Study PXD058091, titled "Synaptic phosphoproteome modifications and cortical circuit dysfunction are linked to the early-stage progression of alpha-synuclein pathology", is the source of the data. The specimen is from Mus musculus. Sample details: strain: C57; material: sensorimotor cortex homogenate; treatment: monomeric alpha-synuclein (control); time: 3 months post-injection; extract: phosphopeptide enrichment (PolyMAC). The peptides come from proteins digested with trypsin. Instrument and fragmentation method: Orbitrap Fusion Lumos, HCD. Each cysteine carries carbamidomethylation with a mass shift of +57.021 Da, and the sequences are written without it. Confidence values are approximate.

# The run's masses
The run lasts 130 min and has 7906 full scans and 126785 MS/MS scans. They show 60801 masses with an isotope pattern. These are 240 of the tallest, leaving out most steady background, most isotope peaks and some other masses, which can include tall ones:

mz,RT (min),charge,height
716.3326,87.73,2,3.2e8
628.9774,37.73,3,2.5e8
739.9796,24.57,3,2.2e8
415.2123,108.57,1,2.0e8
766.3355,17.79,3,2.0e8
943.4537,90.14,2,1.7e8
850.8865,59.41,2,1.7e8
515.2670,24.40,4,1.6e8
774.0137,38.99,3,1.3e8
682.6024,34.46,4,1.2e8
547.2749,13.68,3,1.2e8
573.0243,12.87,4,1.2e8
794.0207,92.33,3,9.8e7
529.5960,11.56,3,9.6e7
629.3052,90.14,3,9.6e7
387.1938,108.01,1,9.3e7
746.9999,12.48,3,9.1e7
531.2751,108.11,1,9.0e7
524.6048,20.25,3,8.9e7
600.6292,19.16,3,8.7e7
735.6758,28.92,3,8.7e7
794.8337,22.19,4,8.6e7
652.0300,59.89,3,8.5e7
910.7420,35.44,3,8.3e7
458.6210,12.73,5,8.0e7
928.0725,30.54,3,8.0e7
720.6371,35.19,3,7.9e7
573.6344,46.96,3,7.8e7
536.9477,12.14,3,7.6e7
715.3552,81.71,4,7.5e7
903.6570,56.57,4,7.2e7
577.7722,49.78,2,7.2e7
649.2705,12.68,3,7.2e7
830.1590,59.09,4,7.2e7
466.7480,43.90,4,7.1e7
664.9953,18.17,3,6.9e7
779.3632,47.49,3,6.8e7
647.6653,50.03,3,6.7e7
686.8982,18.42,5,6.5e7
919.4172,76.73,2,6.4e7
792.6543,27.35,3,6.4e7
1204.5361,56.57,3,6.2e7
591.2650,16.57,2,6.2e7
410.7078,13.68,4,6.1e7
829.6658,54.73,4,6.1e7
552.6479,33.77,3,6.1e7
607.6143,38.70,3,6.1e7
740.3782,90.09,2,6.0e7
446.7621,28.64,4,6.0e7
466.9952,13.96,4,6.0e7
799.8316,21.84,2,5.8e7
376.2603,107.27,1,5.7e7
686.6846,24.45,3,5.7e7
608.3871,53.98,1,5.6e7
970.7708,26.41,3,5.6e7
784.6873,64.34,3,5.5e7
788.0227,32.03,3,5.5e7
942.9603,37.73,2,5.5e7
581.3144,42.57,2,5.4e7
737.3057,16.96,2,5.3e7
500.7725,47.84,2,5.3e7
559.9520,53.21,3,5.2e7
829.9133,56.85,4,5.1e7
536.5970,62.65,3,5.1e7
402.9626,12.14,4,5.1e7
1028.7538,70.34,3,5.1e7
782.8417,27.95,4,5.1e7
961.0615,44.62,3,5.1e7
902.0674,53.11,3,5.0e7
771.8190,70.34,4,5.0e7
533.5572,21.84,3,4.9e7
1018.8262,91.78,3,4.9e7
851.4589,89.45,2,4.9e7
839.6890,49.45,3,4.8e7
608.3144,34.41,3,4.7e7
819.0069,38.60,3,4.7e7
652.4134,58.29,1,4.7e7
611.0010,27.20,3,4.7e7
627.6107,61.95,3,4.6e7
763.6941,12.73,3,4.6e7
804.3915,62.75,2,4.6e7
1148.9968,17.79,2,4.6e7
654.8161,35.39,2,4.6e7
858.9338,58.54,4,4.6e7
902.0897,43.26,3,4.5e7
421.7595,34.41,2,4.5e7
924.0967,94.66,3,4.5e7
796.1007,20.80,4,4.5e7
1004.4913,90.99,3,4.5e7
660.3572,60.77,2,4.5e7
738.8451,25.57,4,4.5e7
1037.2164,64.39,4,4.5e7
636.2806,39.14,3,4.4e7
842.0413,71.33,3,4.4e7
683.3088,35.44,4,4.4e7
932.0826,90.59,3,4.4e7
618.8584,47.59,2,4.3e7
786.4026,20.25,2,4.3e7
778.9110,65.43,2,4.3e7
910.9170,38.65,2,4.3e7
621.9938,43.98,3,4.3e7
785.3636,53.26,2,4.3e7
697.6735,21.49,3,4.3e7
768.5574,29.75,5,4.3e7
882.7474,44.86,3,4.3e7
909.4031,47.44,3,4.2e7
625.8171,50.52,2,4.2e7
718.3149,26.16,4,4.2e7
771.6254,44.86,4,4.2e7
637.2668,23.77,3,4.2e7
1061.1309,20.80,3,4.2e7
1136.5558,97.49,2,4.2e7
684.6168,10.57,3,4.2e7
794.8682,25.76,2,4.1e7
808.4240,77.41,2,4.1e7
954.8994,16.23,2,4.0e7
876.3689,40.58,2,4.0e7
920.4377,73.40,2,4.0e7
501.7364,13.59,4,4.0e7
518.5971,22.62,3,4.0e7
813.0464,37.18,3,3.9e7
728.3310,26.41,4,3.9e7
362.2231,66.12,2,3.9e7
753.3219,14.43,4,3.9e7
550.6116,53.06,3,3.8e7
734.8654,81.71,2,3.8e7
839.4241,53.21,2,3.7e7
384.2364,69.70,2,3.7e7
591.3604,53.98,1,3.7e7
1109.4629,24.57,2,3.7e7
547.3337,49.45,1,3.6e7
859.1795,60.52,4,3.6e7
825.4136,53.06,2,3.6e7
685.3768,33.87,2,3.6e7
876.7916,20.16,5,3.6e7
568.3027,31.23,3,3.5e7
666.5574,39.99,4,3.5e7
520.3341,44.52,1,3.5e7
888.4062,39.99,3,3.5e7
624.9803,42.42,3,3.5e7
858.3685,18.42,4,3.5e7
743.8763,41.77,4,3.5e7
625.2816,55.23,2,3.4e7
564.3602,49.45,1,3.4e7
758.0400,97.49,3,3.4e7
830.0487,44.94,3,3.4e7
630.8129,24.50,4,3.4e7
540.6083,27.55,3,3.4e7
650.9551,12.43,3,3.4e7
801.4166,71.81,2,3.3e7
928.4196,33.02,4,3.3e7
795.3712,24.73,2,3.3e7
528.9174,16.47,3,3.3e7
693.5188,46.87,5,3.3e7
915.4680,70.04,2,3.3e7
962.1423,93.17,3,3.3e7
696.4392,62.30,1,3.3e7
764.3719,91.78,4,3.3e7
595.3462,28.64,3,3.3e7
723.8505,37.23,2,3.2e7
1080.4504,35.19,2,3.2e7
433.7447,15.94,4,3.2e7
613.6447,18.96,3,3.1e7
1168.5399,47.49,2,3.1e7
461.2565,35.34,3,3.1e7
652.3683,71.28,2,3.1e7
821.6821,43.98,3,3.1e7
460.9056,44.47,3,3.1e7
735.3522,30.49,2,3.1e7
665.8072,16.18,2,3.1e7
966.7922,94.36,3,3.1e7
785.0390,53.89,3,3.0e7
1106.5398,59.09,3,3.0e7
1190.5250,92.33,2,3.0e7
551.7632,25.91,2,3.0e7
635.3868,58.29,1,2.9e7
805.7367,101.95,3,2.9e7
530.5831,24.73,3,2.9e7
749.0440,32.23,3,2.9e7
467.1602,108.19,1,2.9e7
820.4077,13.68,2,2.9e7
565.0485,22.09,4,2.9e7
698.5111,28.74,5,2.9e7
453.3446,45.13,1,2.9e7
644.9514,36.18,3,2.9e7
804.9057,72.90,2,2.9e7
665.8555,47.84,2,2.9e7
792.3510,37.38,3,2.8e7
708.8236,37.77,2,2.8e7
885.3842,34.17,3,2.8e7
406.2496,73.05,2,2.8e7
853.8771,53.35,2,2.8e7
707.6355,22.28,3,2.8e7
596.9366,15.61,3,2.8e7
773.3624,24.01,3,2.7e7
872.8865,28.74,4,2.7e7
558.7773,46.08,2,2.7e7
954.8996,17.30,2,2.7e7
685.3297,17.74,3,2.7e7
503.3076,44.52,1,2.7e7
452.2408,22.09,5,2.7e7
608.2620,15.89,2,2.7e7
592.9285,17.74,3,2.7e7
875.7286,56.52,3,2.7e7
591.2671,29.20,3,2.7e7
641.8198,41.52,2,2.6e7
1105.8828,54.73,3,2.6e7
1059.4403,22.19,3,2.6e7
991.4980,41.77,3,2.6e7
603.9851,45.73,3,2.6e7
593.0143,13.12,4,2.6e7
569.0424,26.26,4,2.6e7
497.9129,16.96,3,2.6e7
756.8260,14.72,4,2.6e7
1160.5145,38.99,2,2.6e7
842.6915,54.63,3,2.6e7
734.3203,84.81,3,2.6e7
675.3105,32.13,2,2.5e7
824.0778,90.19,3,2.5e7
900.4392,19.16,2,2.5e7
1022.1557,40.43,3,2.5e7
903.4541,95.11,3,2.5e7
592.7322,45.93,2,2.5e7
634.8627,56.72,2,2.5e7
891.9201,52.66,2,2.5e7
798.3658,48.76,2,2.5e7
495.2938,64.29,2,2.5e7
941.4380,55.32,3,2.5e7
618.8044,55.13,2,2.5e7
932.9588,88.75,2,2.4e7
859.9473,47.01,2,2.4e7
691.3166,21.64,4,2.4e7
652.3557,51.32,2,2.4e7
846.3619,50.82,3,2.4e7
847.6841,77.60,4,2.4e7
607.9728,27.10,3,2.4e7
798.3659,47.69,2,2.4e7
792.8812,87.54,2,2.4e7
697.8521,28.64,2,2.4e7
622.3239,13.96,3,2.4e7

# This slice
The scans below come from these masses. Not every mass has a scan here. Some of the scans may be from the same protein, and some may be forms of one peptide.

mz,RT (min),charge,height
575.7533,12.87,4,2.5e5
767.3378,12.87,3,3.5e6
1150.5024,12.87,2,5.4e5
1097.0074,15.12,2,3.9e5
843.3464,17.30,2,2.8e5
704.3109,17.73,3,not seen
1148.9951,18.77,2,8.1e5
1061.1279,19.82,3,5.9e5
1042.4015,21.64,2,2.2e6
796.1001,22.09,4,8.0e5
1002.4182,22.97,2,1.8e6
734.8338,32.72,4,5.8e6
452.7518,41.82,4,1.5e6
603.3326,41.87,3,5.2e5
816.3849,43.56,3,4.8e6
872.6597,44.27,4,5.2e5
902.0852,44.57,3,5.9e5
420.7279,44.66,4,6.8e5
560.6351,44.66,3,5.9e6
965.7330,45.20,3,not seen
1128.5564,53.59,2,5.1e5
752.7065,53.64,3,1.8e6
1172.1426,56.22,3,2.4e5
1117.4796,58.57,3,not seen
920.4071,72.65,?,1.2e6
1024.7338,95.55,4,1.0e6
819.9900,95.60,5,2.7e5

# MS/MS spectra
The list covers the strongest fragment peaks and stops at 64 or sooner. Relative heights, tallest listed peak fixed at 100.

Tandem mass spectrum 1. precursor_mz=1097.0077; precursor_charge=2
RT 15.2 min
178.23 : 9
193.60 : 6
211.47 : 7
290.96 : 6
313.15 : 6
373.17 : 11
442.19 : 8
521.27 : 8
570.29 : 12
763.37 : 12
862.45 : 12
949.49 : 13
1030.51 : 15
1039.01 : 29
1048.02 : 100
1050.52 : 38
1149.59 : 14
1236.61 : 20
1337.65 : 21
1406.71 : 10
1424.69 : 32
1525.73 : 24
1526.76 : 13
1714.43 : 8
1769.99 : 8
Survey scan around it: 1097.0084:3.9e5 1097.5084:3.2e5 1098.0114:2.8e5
Peak assignments: 1048.02 precursor-H3PO4++, 1050.52 y10, 1424.69 y14, 1525.73 y15, 1337.65 y13, 1236.61 y12, 1149.59 y11, 949.49 y9, 570.29 b5-H3PO4, 862.45 y8, 763.37 y7, 373.17 b3, 1406.71 y14-H2O, 521.27 y5, 442.19 b4-H3PO4
Putative IDs:
1. KEDS[Phospho]KTSTSVTSVNQASTSR 0.98
Protein: Gamma-aminobutyric acid type B receptor subunit 2 (Gabbr2, Q80T41)

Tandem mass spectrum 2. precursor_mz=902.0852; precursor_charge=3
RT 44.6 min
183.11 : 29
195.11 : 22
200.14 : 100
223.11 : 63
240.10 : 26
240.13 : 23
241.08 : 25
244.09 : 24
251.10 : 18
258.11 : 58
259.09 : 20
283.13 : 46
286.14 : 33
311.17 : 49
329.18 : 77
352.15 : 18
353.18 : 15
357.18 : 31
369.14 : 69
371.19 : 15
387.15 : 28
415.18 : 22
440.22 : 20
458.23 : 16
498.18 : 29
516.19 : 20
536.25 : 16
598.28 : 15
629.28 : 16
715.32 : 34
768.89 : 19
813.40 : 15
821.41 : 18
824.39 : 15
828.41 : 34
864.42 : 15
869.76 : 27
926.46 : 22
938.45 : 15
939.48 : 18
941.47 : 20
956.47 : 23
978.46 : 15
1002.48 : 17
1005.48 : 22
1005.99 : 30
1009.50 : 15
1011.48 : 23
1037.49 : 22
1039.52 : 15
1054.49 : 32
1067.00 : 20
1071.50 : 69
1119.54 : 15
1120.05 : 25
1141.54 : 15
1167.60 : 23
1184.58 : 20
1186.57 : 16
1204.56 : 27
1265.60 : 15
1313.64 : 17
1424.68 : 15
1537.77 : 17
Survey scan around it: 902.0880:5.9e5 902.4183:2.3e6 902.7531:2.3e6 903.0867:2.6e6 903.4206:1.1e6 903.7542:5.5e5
Peak assignments: 329.18 a4, 286.14 b3, 357.18 b4, 768.89 y13-H2O++
Putative IDs:
1. AVDADSGYNAWLSYELLSWPGSM[Oxidation]R 0.45
2. VYM[Oxidation]HPDSPNTGAHWMRQEISFGK 0.10
The fragments do not clearly separate these candidates.
Protein: Protocadherin alpha 8 (Pcdha8, Q91Y12), if the peptide is right

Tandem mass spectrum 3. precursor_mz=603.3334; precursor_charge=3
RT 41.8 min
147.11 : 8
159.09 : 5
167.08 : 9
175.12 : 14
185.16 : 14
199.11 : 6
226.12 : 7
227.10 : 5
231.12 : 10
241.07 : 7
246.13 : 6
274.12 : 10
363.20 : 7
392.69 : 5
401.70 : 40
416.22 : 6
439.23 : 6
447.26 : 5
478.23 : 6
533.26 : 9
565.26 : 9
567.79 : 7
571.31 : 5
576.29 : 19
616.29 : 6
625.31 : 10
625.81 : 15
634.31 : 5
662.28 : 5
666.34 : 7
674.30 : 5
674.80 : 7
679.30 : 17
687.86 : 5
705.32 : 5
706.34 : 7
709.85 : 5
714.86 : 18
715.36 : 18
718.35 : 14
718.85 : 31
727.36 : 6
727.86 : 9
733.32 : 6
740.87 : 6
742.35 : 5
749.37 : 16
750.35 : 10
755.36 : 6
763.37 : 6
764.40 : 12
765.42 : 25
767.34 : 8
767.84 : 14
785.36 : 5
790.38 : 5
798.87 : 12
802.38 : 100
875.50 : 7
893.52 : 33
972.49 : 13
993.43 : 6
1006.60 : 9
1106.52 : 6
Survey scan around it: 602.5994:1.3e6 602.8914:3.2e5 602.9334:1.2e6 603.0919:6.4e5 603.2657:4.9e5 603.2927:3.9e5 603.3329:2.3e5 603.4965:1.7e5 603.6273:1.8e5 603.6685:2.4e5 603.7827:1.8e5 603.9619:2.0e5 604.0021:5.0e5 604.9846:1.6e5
Peak assignments: 802.38 y6, 401.70 y6++, 893.52 b9, 576.29 y4, 175.12 y1, 972.49 y8, 1006.60 b10, 875.50 b9-H2O, 439.23 y3, 785.36 y6-NH3, 705.32 y5, 447.26 b9++, 392.69 y6-H2O++
Putative IDs:
1. KHVLSGTLGIPEHTYR 0.90
Protein: Thy-1 membrane glycoprotein (Thy1, P01831)

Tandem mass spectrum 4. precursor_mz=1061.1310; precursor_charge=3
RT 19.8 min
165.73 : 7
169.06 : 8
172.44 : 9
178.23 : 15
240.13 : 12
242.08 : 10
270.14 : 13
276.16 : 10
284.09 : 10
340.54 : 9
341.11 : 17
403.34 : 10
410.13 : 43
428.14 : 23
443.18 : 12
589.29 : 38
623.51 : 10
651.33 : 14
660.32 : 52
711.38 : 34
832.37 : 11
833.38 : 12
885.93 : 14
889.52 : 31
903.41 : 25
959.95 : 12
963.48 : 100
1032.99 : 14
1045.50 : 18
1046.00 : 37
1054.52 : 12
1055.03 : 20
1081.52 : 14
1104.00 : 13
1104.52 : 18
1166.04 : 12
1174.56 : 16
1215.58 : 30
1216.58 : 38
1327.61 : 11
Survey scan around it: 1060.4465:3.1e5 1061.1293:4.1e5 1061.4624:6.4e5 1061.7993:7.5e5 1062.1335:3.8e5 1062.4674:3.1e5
Peak assignments: 660.32 y6, 589.29 y5, 1216.58 y12 13C, 1215.58 y12, 903.41 y9, 428.14 b5-H2O, 1055.03 y21-H3PO4++ 13C, 341.11 b4-H2O, 270.14 PAT internal, 240.13 AAP internal, 443.18 EEPS internal, 1054.52 y21-H3PO4++, 1166.04 y23-NH3++, 833.38 y8 13C, 1327.61 y13-NH3, 832.37 y8, 284.09 b3-H2O, 276.16 y2, 169.06 b2-H2O
Putative IDs:
1. EGDGSATTDAAPATS[Phospho]PKAEEPSKAGDAPSEEK 0.50
2. EGDGSATTDAAPAT[Phospho]SPKAEEPSKAGDAPSEEK 0.05
The doubt is over which residue is modified.
Protein: Neuromodulin (Gap43, P06837), if the peptide is right

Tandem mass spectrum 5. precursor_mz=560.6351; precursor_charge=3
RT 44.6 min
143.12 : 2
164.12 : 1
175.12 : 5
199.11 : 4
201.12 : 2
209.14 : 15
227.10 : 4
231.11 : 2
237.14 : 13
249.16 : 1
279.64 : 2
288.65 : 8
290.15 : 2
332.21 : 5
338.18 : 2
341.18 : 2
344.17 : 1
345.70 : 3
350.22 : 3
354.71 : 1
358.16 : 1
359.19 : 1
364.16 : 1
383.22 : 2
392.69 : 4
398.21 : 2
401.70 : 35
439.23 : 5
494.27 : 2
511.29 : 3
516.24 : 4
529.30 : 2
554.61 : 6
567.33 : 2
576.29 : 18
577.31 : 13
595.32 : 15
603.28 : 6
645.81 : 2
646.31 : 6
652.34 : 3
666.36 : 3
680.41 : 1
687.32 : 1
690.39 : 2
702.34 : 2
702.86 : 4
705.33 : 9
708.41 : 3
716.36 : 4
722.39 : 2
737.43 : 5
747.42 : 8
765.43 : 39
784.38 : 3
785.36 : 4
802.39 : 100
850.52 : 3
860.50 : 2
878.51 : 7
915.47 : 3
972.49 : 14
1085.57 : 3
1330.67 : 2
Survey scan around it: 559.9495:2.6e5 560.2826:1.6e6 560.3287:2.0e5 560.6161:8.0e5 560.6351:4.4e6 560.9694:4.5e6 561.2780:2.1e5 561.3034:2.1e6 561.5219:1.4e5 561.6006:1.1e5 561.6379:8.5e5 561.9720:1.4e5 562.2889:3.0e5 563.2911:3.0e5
Relative to scan 3, this peptide measures about 128.09 Da lighter. The peaks in common include that scan's y1, y3, y4, y5, y6, y6++ and y8. Shifted by that mass, divided by the ion's charge: scan 3's b9 to 765.43 (b8 here), b9++ to 383.22 (b8++ here), b10 to 878.51 (b9 here).
Peak assignments: 802.39 y6, 765.43 b8, 401.70 y6++, 576.29 y4, 209.14 a2, 595.32 b6, 972.49 y8, 577.31 b6-H2O, 237.14 b2, 705.33 y5, 747.42 b8-H2O, 288.65 y4++, 878.51 b9, 439.23 y3, 737.43 a8, 175.12 y1, 332.21 b3-H2O, 227.10 PE internal, 392.69 y6-H2O++, 199.11 PE-CO internal, 785.36 y6-NH3, 850.52 a9, 350.22 b3, 915.47 y7, 345.70 b7-H2O++, 1085.57 y9, 784.38 y6-H2O, 708.41 b7, 383.22 b8++, 279.64 y4-H2O++, 338.18 y2, 722.39 y13++, 690.39 b7-H2O, 567.33 a6, 201.12 LS internal, 494.27 b5, 860.50 b9-H2O, 1330.67 y12, 364.16 PEH internal, 687.32 y5-H2O, 354.71 b7++, 359.19 LSGT internal, 344.17 y5-H2O++, 680.41 a7
Putative IDs:
1. HVLSGTLGIPEHTYR 0.99
Protein: Thy-1 membrane glycoprotein (Thy1, P01831)

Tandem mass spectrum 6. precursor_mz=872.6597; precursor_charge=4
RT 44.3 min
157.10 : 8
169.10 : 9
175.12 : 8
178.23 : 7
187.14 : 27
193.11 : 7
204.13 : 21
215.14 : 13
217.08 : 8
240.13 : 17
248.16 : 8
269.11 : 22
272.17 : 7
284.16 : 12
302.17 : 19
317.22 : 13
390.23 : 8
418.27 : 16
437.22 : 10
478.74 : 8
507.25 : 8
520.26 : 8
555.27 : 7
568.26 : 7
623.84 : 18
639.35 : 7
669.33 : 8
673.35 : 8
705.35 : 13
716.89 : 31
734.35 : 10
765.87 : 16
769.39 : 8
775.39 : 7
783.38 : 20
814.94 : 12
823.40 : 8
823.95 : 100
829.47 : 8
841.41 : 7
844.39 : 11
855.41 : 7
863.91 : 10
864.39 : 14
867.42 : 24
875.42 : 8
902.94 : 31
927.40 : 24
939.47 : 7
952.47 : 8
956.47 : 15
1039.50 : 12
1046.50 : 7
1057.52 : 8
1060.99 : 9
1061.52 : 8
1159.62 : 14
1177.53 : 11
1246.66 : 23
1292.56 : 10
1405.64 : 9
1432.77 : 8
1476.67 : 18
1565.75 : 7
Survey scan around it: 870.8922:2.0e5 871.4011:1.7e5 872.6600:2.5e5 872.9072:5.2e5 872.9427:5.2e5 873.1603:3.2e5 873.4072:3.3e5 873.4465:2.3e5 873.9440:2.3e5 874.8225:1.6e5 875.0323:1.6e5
Peak assignments: 902.94 b18++, 927.40 b9, 867.42 b17++, 783.38 b15++, 302.17 y3-NH3, 240.13 PAA internal, 956.47 y10-H3PO4, 437.22 y9++, 390.23 y4, 1057.52 y11-H3PO4, 952.47 b19++, 248.16 y2, 478.74 y10-H3PO4++, 1565.75 b15, 639.35 PKQADV internal
Putative IDs:
1. AEDGPAKEEPKQADVPAAVTDAAATT[Phospho]PAAEDAATK 0.90
Protein: Neuromodulin (Gap43, P06837)
Probably co-isolated: HMALDMGNEIDTQNR, 2+, precursor 872.89. Ions: 175.12 y1, 269.11 b2, 568.26 b5, 875.42 y7, 1177.53 y10, 1292.56 y11, 1405.64 y12, 1476.67 y13

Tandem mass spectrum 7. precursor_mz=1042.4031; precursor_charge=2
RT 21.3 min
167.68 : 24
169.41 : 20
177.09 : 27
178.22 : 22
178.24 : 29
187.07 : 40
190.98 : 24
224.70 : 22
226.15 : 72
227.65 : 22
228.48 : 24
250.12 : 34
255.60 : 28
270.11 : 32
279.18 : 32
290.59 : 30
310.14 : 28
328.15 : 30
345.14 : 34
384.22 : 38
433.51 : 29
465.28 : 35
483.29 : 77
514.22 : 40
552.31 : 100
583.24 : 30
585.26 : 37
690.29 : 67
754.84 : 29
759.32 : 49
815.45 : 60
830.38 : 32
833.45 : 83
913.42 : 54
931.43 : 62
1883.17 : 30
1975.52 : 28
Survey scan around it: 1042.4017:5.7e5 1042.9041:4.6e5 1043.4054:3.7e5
Peak assignments: 552.31 b6-H3PO4, 483.29 b5, 226.15 b2, 690.29 y7, 931.43 b9-H3PO4, 759.32 y8-H3PO4, 187.07 EG internal, 514.22 PTEGE internal, 384.22 b4, 585.26 PTEGEA internal, 465.28 b5-H2O, 345.14 y4-H2O, 279.18 b3-H2O, 830.38 b8-H2O, 328.15 PTE internal, 177.09 y2
Putative IDs:
1. KPASVS[Phospho]PTT[Phospho]PTS[Phospho]PTEGEAS 0.55
2. KPASVS[Phospho]PT[Phospho]TPTS[Phospho]PTEGEAS 0.25
The doubt is over which residue is modified.
Protein: Cytoplasmic dynein 1 light intermediate chain 1 (Dync1li1, Q8R1Q8), if the peptide is right

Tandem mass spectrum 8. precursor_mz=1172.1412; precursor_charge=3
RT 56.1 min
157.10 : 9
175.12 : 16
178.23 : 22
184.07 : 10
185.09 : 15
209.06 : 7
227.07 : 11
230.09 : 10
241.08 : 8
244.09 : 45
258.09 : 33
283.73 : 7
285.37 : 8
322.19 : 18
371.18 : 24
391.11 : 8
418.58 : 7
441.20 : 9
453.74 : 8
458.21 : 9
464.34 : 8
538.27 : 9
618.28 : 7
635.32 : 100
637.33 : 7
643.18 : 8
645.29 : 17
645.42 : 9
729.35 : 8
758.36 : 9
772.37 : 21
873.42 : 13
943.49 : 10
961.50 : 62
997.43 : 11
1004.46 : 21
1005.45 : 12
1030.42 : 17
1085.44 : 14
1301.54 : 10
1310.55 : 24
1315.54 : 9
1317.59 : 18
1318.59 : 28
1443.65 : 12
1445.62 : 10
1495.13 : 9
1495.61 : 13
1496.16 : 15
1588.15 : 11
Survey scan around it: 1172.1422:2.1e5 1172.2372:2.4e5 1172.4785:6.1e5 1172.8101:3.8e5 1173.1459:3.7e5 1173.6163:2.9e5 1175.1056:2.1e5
Peak assignments: 635.32 y5, 244.09 b2, 258.09 PC internal, 1318.59 y11 13C, 371.18 PCL internal, 1004.46 y8, 772.37 y6, 1317.59 y11, 322.19 y2, 175.12 y1, 185.09 PS internal, 873.42 y7, 1495.61 y27++, 1443.65 y13-H3PO4, 227.07 b2-NH3, 230.09 PC-CO internal, 1495.13 y28-H3PO4++, 458.21 SPCL internal, 157.10 GV internal, 1315.54 y24++, 538.27 y4, 618.28 y5-NH3
Putative IDs:
1. DQPSPCLSSAEDSGVEEGQGS[Phospho]PSEMTHPSEFR 0.75
Protein: Pleckstrin homology domain-containing family M member 2 (Plekhm2, Q80TQ5), if the peptide is right

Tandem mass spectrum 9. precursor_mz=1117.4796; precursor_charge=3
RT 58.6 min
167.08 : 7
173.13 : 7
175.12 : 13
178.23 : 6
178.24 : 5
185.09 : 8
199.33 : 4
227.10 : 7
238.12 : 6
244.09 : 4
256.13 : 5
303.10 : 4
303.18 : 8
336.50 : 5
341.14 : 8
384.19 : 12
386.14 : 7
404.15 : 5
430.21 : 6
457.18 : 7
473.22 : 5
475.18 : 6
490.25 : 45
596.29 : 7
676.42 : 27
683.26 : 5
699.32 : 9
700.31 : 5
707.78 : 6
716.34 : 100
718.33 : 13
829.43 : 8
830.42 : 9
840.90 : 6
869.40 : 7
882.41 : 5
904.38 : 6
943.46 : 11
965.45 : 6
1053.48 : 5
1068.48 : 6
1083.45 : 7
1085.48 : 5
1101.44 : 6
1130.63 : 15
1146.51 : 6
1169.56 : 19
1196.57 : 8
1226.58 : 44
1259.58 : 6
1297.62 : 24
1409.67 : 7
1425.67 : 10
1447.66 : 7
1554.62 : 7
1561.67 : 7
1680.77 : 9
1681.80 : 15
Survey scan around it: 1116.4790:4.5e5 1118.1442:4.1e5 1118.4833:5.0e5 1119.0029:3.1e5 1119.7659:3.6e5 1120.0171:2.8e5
Peak assignments: 716.34 y6, 490.25 y4, 1226.58 y11, 1297.62 y12, 1169.56 y10, 175.12 y1, 384.19 PSAQ internal, 943.46 y8, 1425.67 y13, 699.32 y6-NH3, 829.43 y7, 185.09 PS internal, 341.14 PEN internal, 227.10 PE internal, 386.14 b3-H2O, 457.18 b4-H2O, 167.08 PS-H2O internal, 1101.44 b10-H3PO4, 904.38 b8, 840.90 y16++, 238.12 ASP-H2O internal, 475.18 b4, 707.78 b13-H3PO4++, 683.26 b12-H2O++, 473.22 y4-NH3, 256.13 ASP internal, 404.15 b3, 303.10 b2, 244.09 EN internal
Putative IDs:
1. [Acetyl]-METAKDGEQS[Phospho]PSEASPSAQAGPENIPEPMSR 0.80
2. [Acetyl]-METAKDGEQSPSEAS[Phospho]PSAQAGPENIPEPMSR 0.10
3. [Acetyl]-METAKDGEQSPS[Phospho]EASPSAQAGPENIPEPMSR 0.05
The doubt is over which residue is modified.
Protein: Trafficking protein particle complex subunit 12 (Trappc12, Q8K2L8)

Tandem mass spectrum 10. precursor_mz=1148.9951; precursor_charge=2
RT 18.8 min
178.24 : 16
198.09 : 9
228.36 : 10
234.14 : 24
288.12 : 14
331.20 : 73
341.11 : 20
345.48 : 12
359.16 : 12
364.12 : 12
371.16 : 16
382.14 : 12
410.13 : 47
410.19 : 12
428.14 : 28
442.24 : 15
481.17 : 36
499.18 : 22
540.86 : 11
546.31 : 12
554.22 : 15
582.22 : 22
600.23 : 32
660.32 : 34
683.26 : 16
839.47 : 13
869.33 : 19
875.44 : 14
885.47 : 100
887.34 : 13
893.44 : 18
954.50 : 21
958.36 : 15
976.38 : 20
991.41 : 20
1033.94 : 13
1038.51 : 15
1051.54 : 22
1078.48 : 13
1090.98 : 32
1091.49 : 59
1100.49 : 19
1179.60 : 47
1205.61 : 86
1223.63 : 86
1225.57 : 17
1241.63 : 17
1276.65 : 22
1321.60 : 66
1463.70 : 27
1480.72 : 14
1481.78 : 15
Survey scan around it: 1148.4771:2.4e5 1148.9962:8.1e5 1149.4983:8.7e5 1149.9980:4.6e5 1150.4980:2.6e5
Peak assignments: 885.47 y8, 1223.63 y12-H3PO4, 331.20 y3, 1321.60 y12, 660.32 y6, 600.23 b7-H2O, 428.14 b5-H2O, 234.14 y2, 499.18 b6-H2O, 954.50 y9-H3PO4, 341.11 b4-H2O, 976.38 b11, 1480.72 y15-H3PO4, 288.12 TDA internal, 887.34 b10-H2O, 359.16 TDAA internal
Putative IDs:
1. EGDGSATTDAAPATS[Phospho]PKAEEPSK 0.90
Protein: Neuromodulin (Gap43, P06837)

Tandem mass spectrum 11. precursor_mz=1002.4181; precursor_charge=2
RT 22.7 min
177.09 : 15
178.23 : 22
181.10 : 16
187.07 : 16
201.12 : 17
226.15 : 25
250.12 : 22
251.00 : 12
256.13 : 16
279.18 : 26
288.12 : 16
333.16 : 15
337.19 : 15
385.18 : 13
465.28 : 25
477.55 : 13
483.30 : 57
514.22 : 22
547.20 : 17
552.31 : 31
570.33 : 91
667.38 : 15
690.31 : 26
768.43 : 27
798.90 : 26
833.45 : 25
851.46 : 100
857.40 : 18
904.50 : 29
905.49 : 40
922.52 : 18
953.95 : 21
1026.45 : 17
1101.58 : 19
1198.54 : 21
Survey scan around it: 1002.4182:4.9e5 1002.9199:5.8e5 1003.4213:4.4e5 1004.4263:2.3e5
Peak assignments: 851.46 b9-H3PO4, 570.33 b6, 483.30 b5, 552.31 b6-H2O, 768.43 b8, 279.18 b3-H2O, 465.28 b5-H2O, 226.15 b2, 514.22 PTEGE internal, 256.13 PAS internal, 187.07 EG internal, 288.12 y3-H2O, 667.38 b7, 177.09 y2, 385.18 PTEG internal
Putative IDs:
1. KPASVSPTT[Phospho]PTS[Phospho]PTEGEAS 0.70
2. KPASVSPTT[Phospho]PT[Phospho]SPTEGEAS 0.10
The doubt is over which residue is modified.
Protein: Cytoplasmic dynein 1 light intermediate chain 1 (Dync1li1, Q8R1Q8), if the peptide is right

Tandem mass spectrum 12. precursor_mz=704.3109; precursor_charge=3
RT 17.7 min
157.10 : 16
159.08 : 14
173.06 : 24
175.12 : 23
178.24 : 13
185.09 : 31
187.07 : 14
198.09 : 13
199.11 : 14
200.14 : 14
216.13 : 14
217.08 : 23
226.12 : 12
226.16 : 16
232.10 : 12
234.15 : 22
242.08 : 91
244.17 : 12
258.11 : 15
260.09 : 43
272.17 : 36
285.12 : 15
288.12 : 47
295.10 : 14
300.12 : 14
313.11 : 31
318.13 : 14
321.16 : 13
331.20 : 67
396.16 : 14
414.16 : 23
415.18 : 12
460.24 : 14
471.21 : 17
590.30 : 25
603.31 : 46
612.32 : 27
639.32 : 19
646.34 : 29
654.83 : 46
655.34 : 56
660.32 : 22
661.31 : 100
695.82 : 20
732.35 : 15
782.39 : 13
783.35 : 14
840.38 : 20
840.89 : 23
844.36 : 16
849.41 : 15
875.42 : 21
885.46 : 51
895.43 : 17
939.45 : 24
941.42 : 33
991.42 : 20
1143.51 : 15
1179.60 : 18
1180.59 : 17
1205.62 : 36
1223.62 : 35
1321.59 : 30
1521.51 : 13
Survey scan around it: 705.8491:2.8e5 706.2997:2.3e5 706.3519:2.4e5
Relative to scan 10, the neutral mass is about 186.06 Da lighter. The peaks in common include that scan's y2, y3, y6, y8 and y12.
Peak assignments: 661.31 y12++, 242.08 b3-H2O, 331.20 y3, 885.46 y8, 288.12 TDA internal, 260.09 b3, 1223.62 y12-H3PO4, 313.11 b4-H2O, 185.09 PS internal, 1321.59 y12, 612.32 y12-H3PO4++, 173.06 b2, 414.16 b5-H2O, 217.08 TD internal, 840.89 y16++ 13C, 234.15 y2, 660.32 y6, 840.38 y16++, 157.10 y3-H2O++, 226.16 PK internal, 258.11 DAA internal, 732.35 y14++, 200.14 KA internal, 216.13 y2-H2O, 187.07 DA internal, 318.13 TTD internal, 159.08 SA internal, 300.12 TTD-H2O internal, 460.24 y4, 232.10 a3
Putative IDs:
1. DGSATTDAAPATS[Phospho]PKAEEPSK 0.85
2. DGSATTDAAPAT[Phospho]SPKAEEPSK 0.10
The doubt is over which residue is modified.
Protein: Neuromodulin (Gap43, P06837)

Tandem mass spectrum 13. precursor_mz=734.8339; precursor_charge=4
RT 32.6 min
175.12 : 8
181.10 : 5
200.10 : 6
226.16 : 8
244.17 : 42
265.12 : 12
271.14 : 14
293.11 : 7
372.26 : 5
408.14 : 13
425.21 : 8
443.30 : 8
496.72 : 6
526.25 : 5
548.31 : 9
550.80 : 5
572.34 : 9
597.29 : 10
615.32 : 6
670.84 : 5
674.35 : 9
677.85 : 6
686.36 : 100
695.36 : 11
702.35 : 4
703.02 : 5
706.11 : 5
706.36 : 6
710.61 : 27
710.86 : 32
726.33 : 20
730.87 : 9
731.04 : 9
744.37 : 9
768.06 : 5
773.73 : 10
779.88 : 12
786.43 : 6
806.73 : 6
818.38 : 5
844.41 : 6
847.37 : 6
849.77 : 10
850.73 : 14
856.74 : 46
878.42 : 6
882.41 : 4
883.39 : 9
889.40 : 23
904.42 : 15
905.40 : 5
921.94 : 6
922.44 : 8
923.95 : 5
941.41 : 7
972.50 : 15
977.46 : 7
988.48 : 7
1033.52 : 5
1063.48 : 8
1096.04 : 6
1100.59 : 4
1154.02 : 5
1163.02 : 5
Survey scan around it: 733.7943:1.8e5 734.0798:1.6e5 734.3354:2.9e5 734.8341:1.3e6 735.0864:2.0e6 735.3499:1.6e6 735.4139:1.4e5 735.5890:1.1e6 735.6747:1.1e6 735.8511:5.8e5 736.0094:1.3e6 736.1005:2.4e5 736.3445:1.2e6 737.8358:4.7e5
Peak assignments: 244.17 y2, 889.40 y24+++, 972.50 y9, 271.14 b3, 779.88 y14++, 597.29 PPTETA internal, 572.34 y5, 744.37 y13++, 922.44 y17-H3PO4++ 13C, 443.30 y4, 226.16 y2-H2O, 425.21 PPTE internal, 786.43 y7, 921.94 y17-H3PO4++, 878.42 y16-H3PO4++, 372.26 y3, 526.25 PPTET internal, 550.80 y10++, 670.84 y12-H2O++, 1100.59 y10
Putative IDs:
1. AAQPPTETAESS[Phospho]QAEEEKDAVDEAKPK 0.60
2. AAQPPTETAES[Phospho]SQAEEEKDAVDEAKPK 0.30
The doubt is over which residue is modified.
Protein: Neuromodulin (Gap43, P06837)

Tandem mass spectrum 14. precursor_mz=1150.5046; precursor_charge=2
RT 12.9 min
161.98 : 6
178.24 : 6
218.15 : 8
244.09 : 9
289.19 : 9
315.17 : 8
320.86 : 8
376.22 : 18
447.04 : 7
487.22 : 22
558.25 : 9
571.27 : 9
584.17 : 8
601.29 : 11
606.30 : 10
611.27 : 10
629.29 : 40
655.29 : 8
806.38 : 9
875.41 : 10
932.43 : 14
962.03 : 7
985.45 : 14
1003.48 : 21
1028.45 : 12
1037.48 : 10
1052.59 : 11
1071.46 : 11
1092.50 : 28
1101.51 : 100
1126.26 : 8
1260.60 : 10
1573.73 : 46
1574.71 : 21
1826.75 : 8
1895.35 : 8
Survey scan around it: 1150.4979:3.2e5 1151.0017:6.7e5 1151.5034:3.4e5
Peak assignments: 1101.51 precursor-H3PO4++, 1573.73 y16-H3PO4, 629.29 b7, 487.22 b5, 1003.48 y11-H3PO4, 376.22 y4, 932.43 y10-H3PO4, 1028.45 b22-H3PO4++, 601.29 a7, 1071.46 b11, 1037.48 y22-H3PO4++, 611.27 b7-H2O, 1260.60 y13-H3PO4, 606.30 y6, 875.41 y9-H3PO4, 289.19 y3, 571.27 PSEEK internal, 244.09 GEG internal, 806.38 y8, 558.25 b6, 315.17 b3, 218.15 y2, 655.29 b14-H2O++
Putative IDs:
1. KGEGDAAPSEEKAGS[Phospho]AETESAAK 0.90
2. KGEGDAAPSEEKAGSAET[Phospho]ESAAK 0.05
The doubt is over which residue is modified.
Protein: Neuromodulin (Gap43, P06837)

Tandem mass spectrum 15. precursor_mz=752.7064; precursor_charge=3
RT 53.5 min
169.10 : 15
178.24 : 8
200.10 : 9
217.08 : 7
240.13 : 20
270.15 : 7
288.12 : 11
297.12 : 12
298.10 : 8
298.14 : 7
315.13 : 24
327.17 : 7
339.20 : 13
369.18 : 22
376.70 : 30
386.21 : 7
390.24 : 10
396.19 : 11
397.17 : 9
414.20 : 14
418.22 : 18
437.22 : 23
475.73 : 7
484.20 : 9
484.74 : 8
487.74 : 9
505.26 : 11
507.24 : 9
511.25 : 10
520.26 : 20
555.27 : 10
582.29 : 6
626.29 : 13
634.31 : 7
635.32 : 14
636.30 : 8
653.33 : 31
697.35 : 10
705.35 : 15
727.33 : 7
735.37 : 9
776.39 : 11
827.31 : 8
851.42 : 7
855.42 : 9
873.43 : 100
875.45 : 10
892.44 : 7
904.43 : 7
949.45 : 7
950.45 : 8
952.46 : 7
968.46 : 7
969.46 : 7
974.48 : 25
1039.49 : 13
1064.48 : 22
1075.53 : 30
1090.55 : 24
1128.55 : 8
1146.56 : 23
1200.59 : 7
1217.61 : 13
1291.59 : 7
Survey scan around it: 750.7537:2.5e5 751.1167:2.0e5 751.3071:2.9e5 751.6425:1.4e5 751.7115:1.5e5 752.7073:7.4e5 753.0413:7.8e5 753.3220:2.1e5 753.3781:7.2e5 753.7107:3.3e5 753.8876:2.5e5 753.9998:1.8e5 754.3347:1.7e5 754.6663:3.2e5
Peak assignments: 873.43 y9, 653.33 b7, 1075.53 y11, 974.48 y10, 315.13 b3, 437.22 y9++, 1146.56 y12, 369.18 PAAE internal, 240.13 PAA internal, 705.35 y7, 169.10 PA internal, 414.20 b4, 635.32 b7-H2O, 339.20 VPAA internal, 1217.61 y13, 297.12 b3-H2O, 776.39 y8, 288.12 TDA internal, 396.19 b4-H2O, 505.26 y5, 390.24 y4, 511.25 b5, 484.20 PAAED internal, 200.10 b2, 397.17 b4-NH3, 855.42 y9-H2O, 487.74 y10++, 735.37 b8-NH3, 950.45 b10-H2O, 1128.55 y12-H2O, 636.30 b7-NH3, 298.10 b3-NH3, 217.08 TD internal, 634.31 y6, 386.21 a4, 270.15 TPA internal, 582.29 b6
Putative IDs:
1. QADVPAAVTDAAATTPAAEDAATK 0.99
Protein: Neuromodulin (Gap43, P06837)

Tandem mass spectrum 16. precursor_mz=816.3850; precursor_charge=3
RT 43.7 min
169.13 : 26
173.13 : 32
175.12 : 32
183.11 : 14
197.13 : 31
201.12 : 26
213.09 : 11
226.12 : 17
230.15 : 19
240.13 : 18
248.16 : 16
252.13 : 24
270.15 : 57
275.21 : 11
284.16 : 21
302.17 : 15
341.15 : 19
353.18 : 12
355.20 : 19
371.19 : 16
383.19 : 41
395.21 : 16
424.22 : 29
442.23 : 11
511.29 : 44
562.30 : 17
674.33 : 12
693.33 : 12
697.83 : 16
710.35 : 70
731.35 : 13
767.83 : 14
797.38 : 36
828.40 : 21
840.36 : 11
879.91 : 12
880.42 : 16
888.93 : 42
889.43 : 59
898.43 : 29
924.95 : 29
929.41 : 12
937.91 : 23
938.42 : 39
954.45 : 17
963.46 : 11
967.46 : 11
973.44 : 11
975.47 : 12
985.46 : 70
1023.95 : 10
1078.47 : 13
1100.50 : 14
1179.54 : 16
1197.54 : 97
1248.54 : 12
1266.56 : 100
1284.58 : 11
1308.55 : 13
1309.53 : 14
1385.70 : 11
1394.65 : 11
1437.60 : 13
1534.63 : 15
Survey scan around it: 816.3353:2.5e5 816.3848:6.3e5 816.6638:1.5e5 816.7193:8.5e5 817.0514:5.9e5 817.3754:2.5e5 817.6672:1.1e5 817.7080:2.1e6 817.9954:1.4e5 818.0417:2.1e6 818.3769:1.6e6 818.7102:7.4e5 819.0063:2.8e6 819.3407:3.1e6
Peak assignments: 1266.56 y12-H3PO4, 1197.54 y11, 710.35 y6, 985.46 y9, 889.43 y17-H3PO4++ 13C, 270.15 b3-H2O, 511.29 PVGEK internal, 888.93 y17-H3PO4++, 383.19 PVGE internal, 938.42 y17++ 13C, 797.38 y7, 175.12 y1, 173.13 a2, 197.13 PV internal, 898.43 y8, 169.13 PV-CO internal, 201.12 b2, 937.91 y17++, 284.16 SLT-H2O internal, 1179.54 y11-H2O, 880.42 y8-H2O, 697.83 y13-H3PO4++, 302.17 SLT internal, 183.11 b2-H2O, 1100.50 y10, 929.41 y17-NH3++, 674.33 b13++, 967.46 y9-H2O, 973.44 y18++, 1394.65 y13-H3PO4, 213.09 PD internal, 1023.95 y19++
Putative IDs:
1. LSSLTAPVGEKS[Phospho]PDSTSPSYSTR 0.99
Protein: Trafficking protein particle complex subunit 12 (Trappc12, Q8K2L8)

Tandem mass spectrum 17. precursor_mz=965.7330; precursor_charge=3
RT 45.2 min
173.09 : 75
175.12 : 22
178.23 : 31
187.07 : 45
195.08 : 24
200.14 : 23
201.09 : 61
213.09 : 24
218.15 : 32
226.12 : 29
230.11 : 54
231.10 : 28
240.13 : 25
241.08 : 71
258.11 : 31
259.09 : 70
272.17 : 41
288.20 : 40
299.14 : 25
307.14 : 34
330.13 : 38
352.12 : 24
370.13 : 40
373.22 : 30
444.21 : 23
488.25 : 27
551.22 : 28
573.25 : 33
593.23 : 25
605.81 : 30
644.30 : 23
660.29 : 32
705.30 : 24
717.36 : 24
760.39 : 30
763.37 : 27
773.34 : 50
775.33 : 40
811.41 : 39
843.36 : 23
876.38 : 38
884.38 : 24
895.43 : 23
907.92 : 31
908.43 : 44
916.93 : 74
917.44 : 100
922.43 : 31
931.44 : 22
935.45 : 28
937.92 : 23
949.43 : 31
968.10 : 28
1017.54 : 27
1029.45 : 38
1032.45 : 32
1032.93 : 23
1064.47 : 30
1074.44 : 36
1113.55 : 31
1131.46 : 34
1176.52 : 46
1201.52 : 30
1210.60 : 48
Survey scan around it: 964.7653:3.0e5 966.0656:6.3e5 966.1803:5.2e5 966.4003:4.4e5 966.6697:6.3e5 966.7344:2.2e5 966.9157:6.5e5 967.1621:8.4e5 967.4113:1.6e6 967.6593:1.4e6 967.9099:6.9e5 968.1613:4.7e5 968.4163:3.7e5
Peak assignments: 272.17 y2, 775.33 y7, 876.38 y8, 1074.44 y10-H3PO4, 1131.46 y11-H3PO4, 660.29 y6, 373.22 y3, 488.25 y4, 175.12 y1
Putative IDs:
1. LPSS[Phospho]TDKEVVDTLSNGS[Phospho]ETDGDDTPR 0.20
2. LPS[Phospho]STDKEVVDTLSNGS[Phospho]ETDGDDTPR 0.20
3. LPSSTDKEVVDT[Phospho]LSNGS[Phospho]ETDGDDTPR 0.10
4. LPSSTDKEVVDTLS[Phospho]NGS[Phospho]ETDGDDTPR 0.10
The doubt is over which residue is modified.
Protein: Trafficking protein particle complex subunit 12 (Trappc12, Q8K2L8), if the peptide is right

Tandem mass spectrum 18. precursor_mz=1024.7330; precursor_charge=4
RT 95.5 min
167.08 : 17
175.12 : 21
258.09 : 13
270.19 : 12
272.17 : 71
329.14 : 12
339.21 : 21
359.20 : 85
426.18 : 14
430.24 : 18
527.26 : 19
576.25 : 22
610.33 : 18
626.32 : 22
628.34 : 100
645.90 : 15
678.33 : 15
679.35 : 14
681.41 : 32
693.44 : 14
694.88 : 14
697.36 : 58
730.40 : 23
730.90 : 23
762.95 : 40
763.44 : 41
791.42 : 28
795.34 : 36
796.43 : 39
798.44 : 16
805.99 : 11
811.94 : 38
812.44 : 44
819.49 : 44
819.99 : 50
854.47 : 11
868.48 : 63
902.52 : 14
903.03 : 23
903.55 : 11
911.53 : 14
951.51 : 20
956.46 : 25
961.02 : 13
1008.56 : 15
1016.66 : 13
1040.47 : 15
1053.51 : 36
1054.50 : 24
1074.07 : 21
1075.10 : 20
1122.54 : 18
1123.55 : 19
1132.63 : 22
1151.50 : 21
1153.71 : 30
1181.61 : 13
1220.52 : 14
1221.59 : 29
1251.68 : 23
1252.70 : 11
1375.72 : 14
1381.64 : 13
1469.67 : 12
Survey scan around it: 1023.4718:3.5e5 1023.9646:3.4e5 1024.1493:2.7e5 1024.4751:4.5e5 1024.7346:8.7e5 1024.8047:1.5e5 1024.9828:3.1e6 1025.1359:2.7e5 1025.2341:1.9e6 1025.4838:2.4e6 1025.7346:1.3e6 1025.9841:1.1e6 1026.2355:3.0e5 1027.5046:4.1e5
Peak assignments: 628.34 y6, 359.20 y3, 272.17 y2, 868.48 b14++, 697.36 y7-H3PO4, 819.99 b14-H3PO4++ 13C, 812.44 b13++ 13C, 819.49 b14-H3PO4++, 763.44 b13-H3PO4++ 13C, 762.95 b13-H3PO4++, 796.43 y8-H3PO4, 811.94 b13++, 1053.51 y10-H3PO4, 795.34 y7, 681.41 b12-H3PO4++, 1153.71 b10-H3PO4, 791.42 b6, 956.46 y9-H3PO4, 730.90 b12++ 13C, 730.40 b12++, 576.25 y10++, 339.21 b3-H3PO4, 1074.07 b19++, 175.12 y1, 1151.50 y10, 951.51 b16-H2O++, 527.26 y10-H3PO4++, 610.33 y6-H2O, 430.24 y4, 678.33 b5, 645.90 b11-H3PO4++, 1008.56 b17-NH3++, 911.53 b16-H3PO4++, 693.44 b6-H3PO4, 694.88 b11++, 1220.52 y11-H3PO4, 1016.66 b9-H3PO4, 258.09 PC internal, 270.19 b2
Putative IDs:
1. RLS[Phospho]LQLPILHHAYLPSIGGVDASCVS[Phospho]PCVS[Phospho]PTASPR 0.90
Protein: Gamma-aminobutyric acid type B receptor subunit 2 (Gabbr2, Q80T41)

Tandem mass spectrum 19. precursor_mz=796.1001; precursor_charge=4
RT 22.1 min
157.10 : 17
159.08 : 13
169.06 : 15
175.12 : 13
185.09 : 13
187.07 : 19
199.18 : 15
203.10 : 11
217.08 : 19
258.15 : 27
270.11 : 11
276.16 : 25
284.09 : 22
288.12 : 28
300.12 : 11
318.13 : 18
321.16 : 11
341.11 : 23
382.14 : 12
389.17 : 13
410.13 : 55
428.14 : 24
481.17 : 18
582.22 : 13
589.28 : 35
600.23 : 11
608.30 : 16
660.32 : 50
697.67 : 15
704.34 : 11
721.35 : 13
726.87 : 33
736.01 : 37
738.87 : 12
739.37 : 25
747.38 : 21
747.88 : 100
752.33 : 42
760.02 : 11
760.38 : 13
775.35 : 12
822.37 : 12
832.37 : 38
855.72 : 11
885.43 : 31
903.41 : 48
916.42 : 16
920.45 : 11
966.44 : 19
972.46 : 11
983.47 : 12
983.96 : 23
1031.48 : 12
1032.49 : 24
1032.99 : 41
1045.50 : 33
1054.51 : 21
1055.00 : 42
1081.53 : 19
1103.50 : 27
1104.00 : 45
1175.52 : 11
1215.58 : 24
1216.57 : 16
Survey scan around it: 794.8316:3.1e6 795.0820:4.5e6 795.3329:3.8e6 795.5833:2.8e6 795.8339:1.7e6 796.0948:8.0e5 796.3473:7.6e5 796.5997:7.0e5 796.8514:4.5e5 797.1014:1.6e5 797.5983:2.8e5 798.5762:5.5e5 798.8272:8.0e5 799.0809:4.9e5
Peak assignments: 660.32 y6, 903.41 y9, 1104.00 y21++ 13C, 832.37 y8, 736.01 y21+++, 589.28 y5, 885.43 y17++, 288.12 TDA internal, 1103.50 y21++, 258.15 y2-H2O, 276.16 y2, 1215.58 y12, 428.14 b5-H2O, 341.11 b4-H2O, 284.09 b3-H2O, 1054.51 y21-H3PO4++, 187.07 b2, 318.13 TTD internal, 608.30 y12++, 169.06 b2-H2O, 389.17 ATTD internal, 159.08 a2, 775.35 y7, 270.11 TDA-H2O internal, 1175.52 b24++, 300.12 TTD-H2O internal, 600.23 b7-H2O, 203.10 y3++
Putative IDs:
1. EGDGSATTDAAPATS[Phospho]PKAEEPSKAGDAPSEEK 0.75
2. EGDGSATTDAAPAT[Phospho]SPKAEEPSKAGDAPSEEK 0.10
The doubt is over which residue is modified.
Protein: Neuromodulin (Gap43, P06837)

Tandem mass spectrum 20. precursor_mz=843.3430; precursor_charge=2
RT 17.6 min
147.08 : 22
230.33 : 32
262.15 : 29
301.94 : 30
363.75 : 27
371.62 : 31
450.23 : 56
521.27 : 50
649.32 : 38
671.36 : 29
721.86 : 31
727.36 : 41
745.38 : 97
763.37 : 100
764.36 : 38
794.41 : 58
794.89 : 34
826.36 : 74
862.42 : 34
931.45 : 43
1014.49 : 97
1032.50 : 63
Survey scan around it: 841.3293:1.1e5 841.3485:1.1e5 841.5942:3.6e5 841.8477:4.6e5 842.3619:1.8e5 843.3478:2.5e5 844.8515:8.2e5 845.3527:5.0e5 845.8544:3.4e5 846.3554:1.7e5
Peak assignments: 763.37 y7, 1032.50 y10-H3PO4, 450.23 y4, 521.27 y5, 931.45 y9-H3PO4, 649.32 y6, 862.42 y8, 262.15 y2
Putative IDs:
1. TSTS[Phospho]VTS[Phospho]VNQASTSR 0.40
2. TS[Phospho]TSVTS[Phospho]VNQASTSR 0.30
3. TST[Phospho]SVTS[Phospho]VNQASTSR 0.15
4. T[Phospho]STSVTS[Phospho]VNQASTSR 0.10
The doubt is over which residue is modified.
Protein: Gamma-aminobutyric acid type B receptor subunit 2 (Gabbr2, Q80T41)

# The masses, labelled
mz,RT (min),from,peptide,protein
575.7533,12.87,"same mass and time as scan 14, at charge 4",KGEGDAAPSEEKAGS[Phospho]AETESAAK (site uncertain),Gap43
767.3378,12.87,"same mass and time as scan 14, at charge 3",KGEGDAAPSEEKAGS[Phospho]AETESAAK (site uncertain),Gap43
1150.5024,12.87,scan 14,KGEGDAAPSEEKAGS[Phospho]AETESAAK (site uncertain),Gap43
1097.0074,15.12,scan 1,KEDS[Phospho]KTSTSVTSVNQASTSR,Gabbr2
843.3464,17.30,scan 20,TSTS[Phospho]VTS[Phospho]VNQASTSR (site uncertain),Gabbr2
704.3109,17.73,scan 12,DGSATTDAAPATS[Phospho]PKAEEPSK (site uncertain),Gap43
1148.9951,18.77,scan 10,EGDGSATTDAAPATS[Phospho]PKAEEPSK,Gap43
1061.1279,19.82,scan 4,EGDGSATTDAAPATS[Phospho]PKAEEPSKAGDAPSEEK (only a guess),"Gap43, if the peptide is right"
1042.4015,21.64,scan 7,KPASVS[Phospho]PTT[Phospho]PTS[Phospho]PTEGEAS (uncertain),"Dync1li1, if the peptide is right"
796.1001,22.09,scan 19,EGDGSATTDAAPATS[Phospho]PKAEEPSKAGDAPSEEK (site uncertain),Gap43
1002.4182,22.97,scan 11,KPASVSPTT[Phospho]PTS[Phospho]PTEGEAS (uncertain),"Dync1li1, if the peptide is right"
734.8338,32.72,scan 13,AAQPPTETAESS[Phospho]QAEEEKDAVDEAKPK (site uncertain),Gap43
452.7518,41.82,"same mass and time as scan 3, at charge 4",KHVLSGTLGIPEHTYR,Thy1
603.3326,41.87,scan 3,KHVLSGTLGIPEHTYR,Thy1
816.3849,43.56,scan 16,LSSLTAPVGEKS[Phospho]PDSTSPSYSTR,Trappc12
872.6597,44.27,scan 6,AEDGPAKEEPKQADVPAAVTDAAATT[Phospho]PAAEDAATK,Gap43
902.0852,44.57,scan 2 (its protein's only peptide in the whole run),AVDADSGYNAWLSYELLSWPGSM[Oxidation]R (only a guess),"Pcdha8, if the peptide is right (rests on one peptide)"
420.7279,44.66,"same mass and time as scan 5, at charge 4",HVLSGTLGIPEHTYR,Thy1
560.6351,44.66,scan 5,HVLSGTLGIPEHTYR,Thy1
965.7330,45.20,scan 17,LPSS[Phospho]TDKEVVDTLSNGS[Phospho]ETDGDDTPR (only a guess),"Trappc12, if the peptide is right"
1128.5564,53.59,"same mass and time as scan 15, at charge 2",QADVPAAVTDAAATTPAAEDAATK,Gap43
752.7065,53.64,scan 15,QADVPAAVTDAAATTPAAEDAATK,Gap43
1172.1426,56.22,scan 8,DQPSPCLSSAEDSGVEEGQGS[Phospho]PSEMTHPSEFR (uncertain),"Plekhm2, if the peptide is right"
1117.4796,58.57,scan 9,[Acetyl]-METAKDGEQS[Phospho]PSEASPSAQAGPENIPEPMSR (site uncertain),Trappc12
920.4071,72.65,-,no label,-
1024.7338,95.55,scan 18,RLS[Phospho]LQLPILHHAYLPSIGGVDASCVS[Phospho]PCVS[Phospho]PTASPR,Gabbr2
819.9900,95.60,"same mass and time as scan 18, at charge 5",RLS[Phospho]LQLPILHHAYLPSIGGVDASCVS[Phospho]PCVS[Phospho]PTASPR,Gabbr2

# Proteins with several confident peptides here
- Scans 1, 18 and 20: 3 peptides of Gamma-aminobutyric acid type B receptor subunit 2 (Gabbr2, Q80T41). These scans cover residues 767-786 and 890-925 of its 940 residues.
- Scans 3 and 5: 2 peptides of Thy-1 membrane glycoprotein (Thy1, P01831). These scans cover residues 61-76 of its 162 residues.
- Scans 6, 10, 12, 13, 14, 15 and 19: 7 peptides of Neuromodulin (Gap43, P06837). These scans cover residues 82-136 and 147-208 of its 227 residues. Scan 4 may belong here too.
- Scans 9 and 16: 2 peptides of Trafficking protein particle complex subunit 12 (Trappc12, Q8K2L8). These scans cover residues 1-31 and 298-320 of its 797 residues. Scan 17 may belong here too.